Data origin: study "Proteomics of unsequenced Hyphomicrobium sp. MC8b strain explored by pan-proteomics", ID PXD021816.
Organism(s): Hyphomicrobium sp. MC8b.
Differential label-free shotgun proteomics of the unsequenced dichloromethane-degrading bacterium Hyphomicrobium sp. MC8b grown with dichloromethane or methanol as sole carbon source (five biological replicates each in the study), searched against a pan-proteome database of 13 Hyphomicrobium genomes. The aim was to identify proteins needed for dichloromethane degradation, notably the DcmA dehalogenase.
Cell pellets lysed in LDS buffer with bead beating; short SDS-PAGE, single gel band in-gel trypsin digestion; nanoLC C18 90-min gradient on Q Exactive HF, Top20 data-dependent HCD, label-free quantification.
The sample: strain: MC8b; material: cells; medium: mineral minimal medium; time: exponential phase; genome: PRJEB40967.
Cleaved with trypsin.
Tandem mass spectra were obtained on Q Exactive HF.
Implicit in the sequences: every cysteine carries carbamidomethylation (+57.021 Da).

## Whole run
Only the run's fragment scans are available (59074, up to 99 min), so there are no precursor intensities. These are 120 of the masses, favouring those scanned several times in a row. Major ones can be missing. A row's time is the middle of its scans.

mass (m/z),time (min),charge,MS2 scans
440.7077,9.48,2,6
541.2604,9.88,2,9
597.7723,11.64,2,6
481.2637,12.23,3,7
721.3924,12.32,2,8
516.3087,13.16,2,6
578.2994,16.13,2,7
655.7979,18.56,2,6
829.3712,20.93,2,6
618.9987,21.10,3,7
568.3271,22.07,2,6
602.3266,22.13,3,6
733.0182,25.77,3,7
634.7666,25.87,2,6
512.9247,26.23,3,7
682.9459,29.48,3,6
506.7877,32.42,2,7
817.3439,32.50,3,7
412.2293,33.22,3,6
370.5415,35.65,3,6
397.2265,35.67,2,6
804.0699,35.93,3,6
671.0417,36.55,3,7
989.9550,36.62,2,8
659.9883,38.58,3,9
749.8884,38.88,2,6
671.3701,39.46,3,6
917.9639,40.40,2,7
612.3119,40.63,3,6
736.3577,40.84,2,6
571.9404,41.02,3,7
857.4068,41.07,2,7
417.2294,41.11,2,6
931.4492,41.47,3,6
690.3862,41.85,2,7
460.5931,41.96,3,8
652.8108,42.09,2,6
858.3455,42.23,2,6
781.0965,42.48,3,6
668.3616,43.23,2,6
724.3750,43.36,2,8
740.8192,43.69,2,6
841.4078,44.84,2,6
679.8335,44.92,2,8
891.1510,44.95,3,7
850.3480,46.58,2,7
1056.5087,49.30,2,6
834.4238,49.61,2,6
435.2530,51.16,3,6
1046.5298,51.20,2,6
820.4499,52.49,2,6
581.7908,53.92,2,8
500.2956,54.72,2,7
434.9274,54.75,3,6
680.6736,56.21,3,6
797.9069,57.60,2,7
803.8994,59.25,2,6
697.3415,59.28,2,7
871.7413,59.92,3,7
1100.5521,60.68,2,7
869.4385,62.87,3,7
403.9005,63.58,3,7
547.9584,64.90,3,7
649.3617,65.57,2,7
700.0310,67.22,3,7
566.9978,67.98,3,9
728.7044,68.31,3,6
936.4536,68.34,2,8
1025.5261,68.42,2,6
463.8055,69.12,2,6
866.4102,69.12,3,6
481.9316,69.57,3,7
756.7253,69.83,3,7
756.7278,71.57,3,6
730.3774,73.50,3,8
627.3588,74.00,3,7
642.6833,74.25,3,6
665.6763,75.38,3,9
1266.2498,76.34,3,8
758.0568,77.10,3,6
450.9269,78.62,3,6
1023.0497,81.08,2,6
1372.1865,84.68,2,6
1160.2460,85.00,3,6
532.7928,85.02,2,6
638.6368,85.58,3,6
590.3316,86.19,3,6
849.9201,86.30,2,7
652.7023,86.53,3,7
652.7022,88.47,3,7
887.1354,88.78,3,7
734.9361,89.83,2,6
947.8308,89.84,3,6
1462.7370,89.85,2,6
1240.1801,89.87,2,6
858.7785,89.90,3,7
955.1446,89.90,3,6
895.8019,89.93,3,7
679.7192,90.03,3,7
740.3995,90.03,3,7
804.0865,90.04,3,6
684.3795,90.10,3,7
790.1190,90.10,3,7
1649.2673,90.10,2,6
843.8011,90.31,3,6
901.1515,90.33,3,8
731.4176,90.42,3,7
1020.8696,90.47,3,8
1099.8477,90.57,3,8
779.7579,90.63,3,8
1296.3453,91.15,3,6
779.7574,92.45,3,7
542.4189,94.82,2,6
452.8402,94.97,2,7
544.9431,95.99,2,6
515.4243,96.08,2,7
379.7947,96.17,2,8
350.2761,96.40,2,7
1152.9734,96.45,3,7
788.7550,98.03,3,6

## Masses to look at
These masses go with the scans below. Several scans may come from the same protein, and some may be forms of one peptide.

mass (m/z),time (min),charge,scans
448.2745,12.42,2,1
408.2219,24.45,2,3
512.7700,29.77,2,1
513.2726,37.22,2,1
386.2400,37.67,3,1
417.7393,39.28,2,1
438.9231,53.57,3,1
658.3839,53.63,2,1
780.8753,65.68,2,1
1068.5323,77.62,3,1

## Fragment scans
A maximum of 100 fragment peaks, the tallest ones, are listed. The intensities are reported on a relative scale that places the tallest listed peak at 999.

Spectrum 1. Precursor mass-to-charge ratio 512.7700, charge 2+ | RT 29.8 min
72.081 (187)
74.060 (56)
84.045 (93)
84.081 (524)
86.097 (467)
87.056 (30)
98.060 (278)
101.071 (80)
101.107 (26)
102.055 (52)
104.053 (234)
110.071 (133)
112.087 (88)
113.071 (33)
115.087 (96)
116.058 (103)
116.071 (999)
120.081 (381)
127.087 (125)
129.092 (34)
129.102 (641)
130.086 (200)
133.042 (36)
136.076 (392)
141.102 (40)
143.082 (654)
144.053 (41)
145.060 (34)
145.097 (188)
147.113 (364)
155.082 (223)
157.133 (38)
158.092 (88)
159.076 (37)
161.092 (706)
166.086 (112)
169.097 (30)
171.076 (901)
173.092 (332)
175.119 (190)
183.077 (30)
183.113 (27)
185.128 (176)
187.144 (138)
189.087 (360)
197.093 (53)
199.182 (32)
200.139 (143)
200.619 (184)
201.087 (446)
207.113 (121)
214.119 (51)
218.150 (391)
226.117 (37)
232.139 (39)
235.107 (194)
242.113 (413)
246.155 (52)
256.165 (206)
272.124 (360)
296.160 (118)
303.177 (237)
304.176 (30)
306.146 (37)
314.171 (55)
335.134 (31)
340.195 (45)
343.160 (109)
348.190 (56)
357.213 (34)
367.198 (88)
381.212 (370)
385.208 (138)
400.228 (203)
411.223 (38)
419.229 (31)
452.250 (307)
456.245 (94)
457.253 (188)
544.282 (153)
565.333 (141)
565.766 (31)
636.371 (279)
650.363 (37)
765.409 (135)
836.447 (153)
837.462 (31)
Leading candidate: STAEALAYAK
Confidence: 99%
Not ruled out: n/a
From: histidine kinase (HYPDE_34458, N0B6E4, Hyphomicrobium denitrificans)
Assignments: 74.060: imm. T, 84.045: imm. E-H2O, 84.081: imm. K-NH3, 86.097: imm. L/I, 101.107: imm. K, 102.055: imm. E, 129.102: y1-H2O+, 130.086: y1-NH3+, 136.076: imm. Y, 147.113: y1+, 161.092: a2+, 171.076: b2-H2O+, 189.087: b2+, 200.139: y2-H2O+, 218.150: y2+, 242.113: b3-H2O+, 256.165: internal-ALA, 272.124: internal-AEA, 296.160: internal-EAL-H2O, 306.146: internal-AYA, 314.171: internal-EAL, 348.190: internal-LAY, 381.212: y3+, 385.208: internal-AEAL, 419.229: internal-ALAY, 452.250: y4+, 565.333: y5+, 636.371: y6+, 765.409: y7+, 836.447: y8+

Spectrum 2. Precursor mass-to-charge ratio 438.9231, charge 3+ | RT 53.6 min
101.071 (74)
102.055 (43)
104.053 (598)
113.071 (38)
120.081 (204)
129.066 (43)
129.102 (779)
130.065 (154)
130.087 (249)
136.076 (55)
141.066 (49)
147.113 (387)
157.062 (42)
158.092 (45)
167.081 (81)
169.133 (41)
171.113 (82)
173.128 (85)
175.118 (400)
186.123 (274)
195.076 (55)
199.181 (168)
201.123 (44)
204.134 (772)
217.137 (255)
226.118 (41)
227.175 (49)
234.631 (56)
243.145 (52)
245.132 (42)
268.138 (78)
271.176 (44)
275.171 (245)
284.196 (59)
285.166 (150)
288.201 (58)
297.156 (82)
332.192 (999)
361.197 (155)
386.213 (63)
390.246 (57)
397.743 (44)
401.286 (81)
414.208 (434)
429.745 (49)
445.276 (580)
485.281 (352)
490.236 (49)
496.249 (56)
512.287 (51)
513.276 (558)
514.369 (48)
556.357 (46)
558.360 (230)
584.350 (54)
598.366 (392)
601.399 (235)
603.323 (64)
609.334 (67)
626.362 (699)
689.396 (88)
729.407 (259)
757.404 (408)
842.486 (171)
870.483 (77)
Leading candidate: QREVLMLLGAGK
Confidence: 99%
Not ruled out: n/a
From: Regulatory protein, luxR family (SAMN04488557_2385, A0A1I7NJ28, Hyphomicrobium facile)
Assignments: 101.071: a1+, 102.055: imm. E, 104.053: imm. M, 129.066: internal-GA, 129.102: y1-H2O+, 130.087: y1-NH3+, 147.113: y1+, 171.113: internal-LG, 186.123: y2-H2O+, 199.181: internal-LL-CO, 204.134: y2+, 217.137: internal-LM-CO, 227.175: internal-LL, 245.132: internal-LM, 268.138: b2-NH3+, 275.171: y3+, 284.196: internal-LLG, 285.166: b2+, 332.192: y4+, 386.213: a3+, 414.208: b3+, 445.276: y5+, 485.281: a4+, 496.249: b4-NH3+, 512.287: b9-NH3++, 513.276: b4+, 558.360: y6+, 598.366: a5+, 609.334: b5-NH3+, 626.362: b5+, 689.396: y7+, 729.407: a6+, 757.404: b6+, 842.486: a7+, 870.483: b7+

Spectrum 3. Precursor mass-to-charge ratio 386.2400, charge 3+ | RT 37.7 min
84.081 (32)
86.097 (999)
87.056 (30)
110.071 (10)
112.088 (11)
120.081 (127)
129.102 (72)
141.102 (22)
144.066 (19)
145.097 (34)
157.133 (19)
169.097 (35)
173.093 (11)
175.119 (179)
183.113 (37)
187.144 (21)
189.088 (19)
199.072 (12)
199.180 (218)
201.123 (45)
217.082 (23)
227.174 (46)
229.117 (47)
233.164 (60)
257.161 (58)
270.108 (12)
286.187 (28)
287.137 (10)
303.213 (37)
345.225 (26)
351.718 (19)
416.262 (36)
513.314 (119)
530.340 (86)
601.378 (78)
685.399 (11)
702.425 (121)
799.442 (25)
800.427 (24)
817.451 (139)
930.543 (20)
Leading candidate: ILLDTANIKR
Confidence: 99%
Not ruled out: n/a
From: LysR family transcriptional regulator, cys regulon transcriptional activator (SAMN04488557_0543, A0A1I7MW67, Hyphomicrobium facile)
Assignments: 84.081: imm. K-NH3, 86.097: imm. L/I, 87.056: imm. N, 112.088: imm. R-NH3, 145.097: internal-TA-CO, 173.093: internal-TA, 175.119: y1+, 189.088: internal-DT-CO, 199.072: internal-DT-H2O, 199.180: a2+, 201.123: internal-LD-CO, 217.082: internal-DT, 227.174: b2+, 229.117: internal-LD, 257.161: y4-NH3++, 286.187: y2-NH3+, 287.137: internal-TAN, 303.213: y2+, 351.718: y6++, 513.314: y4-NH3+, 530.340: y4+, 601.378: y5+, 685.399: y6-NH3+, 702.425: y6+, 799.442: y7-H2O+, 800.427: y7-NH3+, 817.451: y7+, 930.543: y8+

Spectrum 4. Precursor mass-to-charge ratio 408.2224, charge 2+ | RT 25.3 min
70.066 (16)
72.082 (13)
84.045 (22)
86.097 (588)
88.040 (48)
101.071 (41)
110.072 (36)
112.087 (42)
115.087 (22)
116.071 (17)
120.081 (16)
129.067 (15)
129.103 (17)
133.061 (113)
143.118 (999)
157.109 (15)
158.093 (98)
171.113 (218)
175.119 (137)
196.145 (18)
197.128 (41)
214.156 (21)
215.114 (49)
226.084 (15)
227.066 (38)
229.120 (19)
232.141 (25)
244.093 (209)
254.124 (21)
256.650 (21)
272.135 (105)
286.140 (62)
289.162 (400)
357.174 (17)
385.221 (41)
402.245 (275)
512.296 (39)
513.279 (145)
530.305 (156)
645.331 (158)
Leading candidate: GLDQIGGR
Confidence: 99%
Not ruled out: n/a
From: Glucose/arabinose dehydrogenase, beta-propeller fold (SAMN04488557_1902, A0A1I7NF31, Hyphomicrobium facile)
Assignments: 84.045: imm. Q-NH3, 86.097: imm. L/I, 88.040: imm. D, 101.071: imm. Q, 112.087: imm. R-NH3, 143.118: a2+, 157.109: y1-H2O+, 158.093: y1-NH3+, 171.113: b2+, 175.119: y1+, 215.114: y2-NH3+, 229.120: internal-LD, 232.141: y2+, 244.093: internal-DQ, 272.135: y3-NH3+, 286.140: b3+, 289.162: y3+, 357.174: internal-LDQ, 385.221: y4-NH3+, 402.245: y4+, 513.279: y5-NH3+, 530.305: y5+, 645.331: y6+

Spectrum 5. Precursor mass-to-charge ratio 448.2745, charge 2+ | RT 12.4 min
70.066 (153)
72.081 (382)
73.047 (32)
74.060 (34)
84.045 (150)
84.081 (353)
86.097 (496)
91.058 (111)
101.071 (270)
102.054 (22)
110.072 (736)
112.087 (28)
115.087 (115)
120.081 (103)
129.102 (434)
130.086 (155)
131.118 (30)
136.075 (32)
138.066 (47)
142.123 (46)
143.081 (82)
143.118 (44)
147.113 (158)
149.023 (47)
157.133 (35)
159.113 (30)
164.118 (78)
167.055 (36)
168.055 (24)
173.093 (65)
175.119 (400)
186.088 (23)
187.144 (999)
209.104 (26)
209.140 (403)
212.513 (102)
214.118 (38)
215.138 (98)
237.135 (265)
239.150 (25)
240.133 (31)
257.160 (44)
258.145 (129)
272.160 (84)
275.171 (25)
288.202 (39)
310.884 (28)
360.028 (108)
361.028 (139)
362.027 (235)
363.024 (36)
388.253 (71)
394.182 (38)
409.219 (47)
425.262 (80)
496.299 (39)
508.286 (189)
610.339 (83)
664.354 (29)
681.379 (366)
Leading candidate: HVTAVLQK
Confidence: 60%
Not ruled out: n/a
From: Regulatory protein, luxR family (SAMN04488557_2385, A0A1I7NJ28, Hyphomicrobium facile), if the peptide is right
Assignments: 72.081: imm. V, 74.060: imm. T, 84.045: imm. Q-NH3, 84.081: imm. K-NH3, 86.097: imm. L/I, 101.071: imm. Q, 110.072: imm. H, 129.102: y1-H2O+, 130.086: y1-NH3+, 147.113: y1+, 209.140: a2+, 237.135: b2+, 257.160: y2-H2O+, 258.145: y2-NH3+, 272.160: internal-VTA, 275.171: y2+, 388.253: y3+, 409.219: b4+, 508.286: b5+

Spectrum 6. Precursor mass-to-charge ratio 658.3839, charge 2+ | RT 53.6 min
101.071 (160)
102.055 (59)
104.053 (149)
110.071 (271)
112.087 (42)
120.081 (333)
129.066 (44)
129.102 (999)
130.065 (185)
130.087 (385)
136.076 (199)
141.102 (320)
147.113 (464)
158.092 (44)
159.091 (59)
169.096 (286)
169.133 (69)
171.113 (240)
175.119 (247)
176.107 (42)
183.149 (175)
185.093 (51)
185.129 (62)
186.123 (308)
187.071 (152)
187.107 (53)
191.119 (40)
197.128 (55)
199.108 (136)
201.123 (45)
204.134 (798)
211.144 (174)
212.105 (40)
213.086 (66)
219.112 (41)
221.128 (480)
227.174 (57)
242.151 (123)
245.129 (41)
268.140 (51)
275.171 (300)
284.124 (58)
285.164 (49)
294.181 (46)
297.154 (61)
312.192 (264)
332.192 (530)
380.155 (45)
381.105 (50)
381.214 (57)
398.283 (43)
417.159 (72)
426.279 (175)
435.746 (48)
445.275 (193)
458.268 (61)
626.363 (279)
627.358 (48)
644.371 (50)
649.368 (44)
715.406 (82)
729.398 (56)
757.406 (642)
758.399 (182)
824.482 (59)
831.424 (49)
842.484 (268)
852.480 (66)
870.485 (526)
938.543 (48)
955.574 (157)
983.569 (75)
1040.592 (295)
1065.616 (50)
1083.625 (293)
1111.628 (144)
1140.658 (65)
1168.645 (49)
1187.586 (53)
Leading candidate: QREVLMLLGAGK via the M+1 peak
Confidence: 99%
Not ruled out: n/a
From: Regulatory protein, luxR family (SAMN04488557_2385, A0A1I7NJ28, Hyphomicrobium facile)
Assignments: 101.071: a1+, 102.055: imm. E, 104.053: imm. M, 112.087: imm. R-NH3, 129.066: internal-GA, 129.102: y1-H2O+, 130.087: y1-NH3+, 147.113: y1+, 171.113: internal-LG, 186.123: y2-H2O+, 187.107: y2-NH3+, 204.134: y2+, 227.174: internal-LL, 242.151: internal-LGA, 245.129: internal-LM, 268.140: b2-NH3+, 275.171: y3+, 285.164: b2+, 332.192: y4+, 435.746: b7++, 445.275: y5+, 626.363: b5+, 649.368: precursor-NH3++, 757.406: b6+, 842.484: a7+, 852.480: b7-H2O+, 870.485: b7+, 955.574: a8+, 983.569: b8+, 1040.592: b9+, 1111.628: b10+, 1140.658: a11+, 1168.645: b11+

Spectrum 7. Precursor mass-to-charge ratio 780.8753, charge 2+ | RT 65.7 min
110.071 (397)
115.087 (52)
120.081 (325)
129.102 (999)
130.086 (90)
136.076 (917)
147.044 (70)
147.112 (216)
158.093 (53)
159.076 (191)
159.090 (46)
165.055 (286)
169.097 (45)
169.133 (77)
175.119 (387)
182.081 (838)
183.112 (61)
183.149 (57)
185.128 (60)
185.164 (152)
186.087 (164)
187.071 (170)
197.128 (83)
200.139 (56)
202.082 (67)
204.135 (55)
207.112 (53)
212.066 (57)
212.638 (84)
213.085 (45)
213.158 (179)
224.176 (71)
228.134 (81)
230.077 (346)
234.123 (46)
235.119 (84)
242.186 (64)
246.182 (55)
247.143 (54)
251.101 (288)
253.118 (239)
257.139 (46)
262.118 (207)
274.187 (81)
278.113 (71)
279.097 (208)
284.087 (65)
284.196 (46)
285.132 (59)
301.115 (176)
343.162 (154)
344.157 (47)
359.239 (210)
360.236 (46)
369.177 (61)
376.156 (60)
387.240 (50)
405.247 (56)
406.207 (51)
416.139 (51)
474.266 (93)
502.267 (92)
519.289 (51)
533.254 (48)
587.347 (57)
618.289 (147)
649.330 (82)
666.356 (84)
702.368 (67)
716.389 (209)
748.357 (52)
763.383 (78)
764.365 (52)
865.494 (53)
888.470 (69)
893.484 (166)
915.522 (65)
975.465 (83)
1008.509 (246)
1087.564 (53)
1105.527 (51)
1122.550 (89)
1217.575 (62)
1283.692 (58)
Leading candidate: KLYNFNIDNADAY
Confidence: 90%
Not ruled out: n/a
From: Glutamate synthase domain-containing protein 3 (SAMN04488557_3088, A0A1I7NRQ5, Hyphomicrobium facile)
Assignments: 120.081: imm. F, 136.076: imm. Y, 182.081: y1+, 224.176: b2-H2O+, 242.186: b2+, 253.118: y2+, 301.115: internal-DNA, 343.162: internal-NID, 376.156: internal-NFN, 387.240: b3-H2O+, 405.247: b3+, 416.139: internal-DNAD, 502.267: b4-NH3+, 519.289: b4+, 649.330: b5-NH3+, 666.356: b5+, 893.484: b7+, 1008.509: b8+, 1105.527: b9-NH3+, 1122.550: b9+

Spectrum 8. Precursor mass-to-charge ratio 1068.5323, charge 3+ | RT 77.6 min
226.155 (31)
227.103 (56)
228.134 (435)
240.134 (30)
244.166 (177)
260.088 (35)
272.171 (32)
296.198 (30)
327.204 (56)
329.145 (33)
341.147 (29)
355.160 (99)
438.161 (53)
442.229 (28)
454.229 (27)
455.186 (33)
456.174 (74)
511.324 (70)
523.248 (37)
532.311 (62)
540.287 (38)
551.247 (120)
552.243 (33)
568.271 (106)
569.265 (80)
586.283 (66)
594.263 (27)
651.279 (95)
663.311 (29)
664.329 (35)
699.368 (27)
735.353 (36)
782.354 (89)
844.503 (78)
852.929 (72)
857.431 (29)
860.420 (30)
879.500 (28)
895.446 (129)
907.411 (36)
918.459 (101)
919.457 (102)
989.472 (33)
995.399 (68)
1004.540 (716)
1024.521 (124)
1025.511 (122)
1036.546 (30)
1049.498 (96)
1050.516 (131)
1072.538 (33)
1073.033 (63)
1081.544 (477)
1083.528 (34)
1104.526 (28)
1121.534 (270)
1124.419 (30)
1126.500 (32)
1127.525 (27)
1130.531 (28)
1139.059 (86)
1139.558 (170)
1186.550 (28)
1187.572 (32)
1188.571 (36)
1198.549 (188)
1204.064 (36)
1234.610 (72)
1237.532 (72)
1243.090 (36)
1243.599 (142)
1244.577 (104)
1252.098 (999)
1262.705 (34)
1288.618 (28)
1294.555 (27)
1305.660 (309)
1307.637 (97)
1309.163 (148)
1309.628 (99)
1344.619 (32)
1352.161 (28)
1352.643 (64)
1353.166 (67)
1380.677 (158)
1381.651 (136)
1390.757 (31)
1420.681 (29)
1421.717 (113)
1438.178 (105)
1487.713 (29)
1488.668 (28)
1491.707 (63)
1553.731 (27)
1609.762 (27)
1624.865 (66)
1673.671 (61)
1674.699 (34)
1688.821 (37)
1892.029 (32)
Leading candidate: none found

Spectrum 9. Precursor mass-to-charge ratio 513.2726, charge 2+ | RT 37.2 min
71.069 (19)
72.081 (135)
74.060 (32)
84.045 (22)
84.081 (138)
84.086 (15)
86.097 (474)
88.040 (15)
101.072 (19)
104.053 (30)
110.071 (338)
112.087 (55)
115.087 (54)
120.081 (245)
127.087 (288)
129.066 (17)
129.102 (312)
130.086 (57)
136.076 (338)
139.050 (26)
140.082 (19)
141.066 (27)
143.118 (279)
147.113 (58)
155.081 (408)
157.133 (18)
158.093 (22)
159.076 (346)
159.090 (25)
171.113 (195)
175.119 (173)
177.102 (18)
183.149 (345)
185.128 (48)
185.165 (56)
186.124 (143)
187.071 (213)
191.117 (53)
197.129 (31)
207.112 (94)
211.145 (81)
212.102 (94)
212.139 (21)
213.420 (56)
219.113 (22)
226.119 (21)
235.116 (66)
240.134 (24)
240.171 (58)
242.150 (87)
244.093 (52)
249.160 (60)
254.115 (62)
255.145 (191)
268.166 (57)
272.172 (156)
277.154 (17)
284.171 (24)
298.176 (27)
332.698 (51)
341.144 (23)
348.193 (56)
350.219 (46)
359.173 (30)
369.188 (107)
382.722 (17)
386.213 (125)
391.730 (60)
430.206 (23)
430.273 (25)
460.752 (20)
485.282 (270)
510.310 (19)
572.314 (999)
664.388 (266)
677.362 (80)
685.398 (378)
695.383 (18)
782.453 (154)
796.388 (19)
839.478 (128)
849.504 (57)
Leading candidate: DAGPLSVNPR
Confidence: 99%
Not ruled out: n/a
From: Soluble lytic murein transglycosylase (SAMN04488557_1038, A0A1I7N1S0, Hyphomicrobium facile)
Assignments: 72.081: imm. V, 86.097: imm. L/I, 88.040: a1+, 101.072: internal-AG-CO, 112.087: imm. R-NH3, 127.087: internal-GP-CO, 129.066: internal-AG, 155.081: internal-GP, 158.093: y1-NH3+, 159.076: a2+, 175.119: y1+, 183.149: internal-PL-CO, 187.071: b2+, 211.145: internal-PL, 212.102: internal-NP, 226.119: internal-AGP, 244.093: b3+, 255.145: y2-NH3+, 268.166: internal-GPL, 272.172: y2+, 298.176: internal-PLS, 341.144: b4+, 369.188: y3-NH3+, 382.722: y7-H2O++, 386.213: y3+, 391.730: y7++, 485.282: y4+, 572.314: y5+, 685.398: y6+, 782.453: y7+, 839.478: y8+

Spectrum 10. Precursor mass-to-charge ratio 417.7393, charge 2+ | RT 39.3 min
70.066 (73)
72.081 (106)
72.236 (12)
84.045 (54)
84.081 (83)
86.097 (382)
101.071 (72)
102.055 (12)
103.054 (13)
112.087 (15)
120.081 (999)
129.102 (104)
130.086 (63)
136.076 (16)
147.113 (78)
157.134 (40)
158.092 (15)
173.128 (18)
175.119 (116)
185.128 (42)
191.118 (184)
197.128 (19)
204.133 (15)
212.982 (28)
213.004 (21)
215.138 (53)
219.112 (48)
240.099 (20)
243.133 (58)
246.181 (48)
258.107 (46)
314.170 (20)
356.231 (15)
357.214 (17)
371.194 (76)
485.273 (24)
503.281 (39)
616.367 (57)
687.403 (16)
Leading candidate: FALEQVK
Confidence: 90%
Not ruled out: n/a
From: Uncharacterized protein (SAMN04488557_1053, A0A1I7N1X6, Hyphomicrobium facile)
Assignments: 72.081: imm. V, 84.045: imm. E-H2O, 84.081: imm. K-NH3, 86.097: imm. L/I, 101.071: imm. Q, 102.055: imm. E, 120.081: imm. F, 129.102: y1-H2O+, 130.086: y1-NH3+, 147.113: y1+, 157.134: internal-AL-CO, 185.128: internal-AL, 191.118: a2+, 215.138: internal-LE-CO, 219.112: b2+, 240.099: internal-EQ-H2O, 243.133: internal-LE, 246.181: y2+, 258.107: internal-EQ, 314.170: internal-ALE, 356.231: y3-H2O+, 357.214: y3-NH3+, 371.194: internal-LEQ, 485.273: y4-H2O+, 503.281: y4+, 616.367: y5+, 687.403: y6+

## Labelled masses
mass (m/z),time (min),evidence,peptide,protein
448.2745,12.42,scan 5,HVTAVLQK (uncertain),"Regulatory protein, luxR family (A0A1I7NJ28), if the peptide is right"
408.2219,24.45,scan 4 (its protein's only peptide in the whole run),GLDQIGGR,"Glucose/arabinose dehydrogenase, beta-propeller fold (A0A1I7NF31) (rests on one peptide)"
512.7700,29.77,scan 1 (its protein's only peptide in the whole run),STAEALAYAK,histidine kinase (N0B6E4) (rests on one peptide)
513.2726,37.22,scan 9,DAGPLSVNPR,Soluble lytic murein transglycosylase (A0A1I7N1S0)
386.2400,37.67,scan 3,ILLDTANIKR,"LysR family transcriptional regulator, cys regulon transcriptional activator (A0A1I7MW67)"
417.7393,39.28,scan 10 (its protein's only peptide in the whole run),FALEQVK,Uncharacterized protein (A0A1I7N1X6) (rests on one peptide)
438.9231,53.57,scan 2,QREVLMLLGAGK,"Regulatory protein, luxR family (A0A1I7NJ28)"
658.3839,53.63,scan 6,QREVLMLLGAGK via the M+1 peak,"Regulatory protein, luxR family (A0A1I7NJ28)"
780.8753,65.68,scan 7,KLYNFNIDNADAY,Glutamate synthase domain-containing protein 3 (A0A1I7NRQ5)
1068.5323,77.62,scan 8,no label,-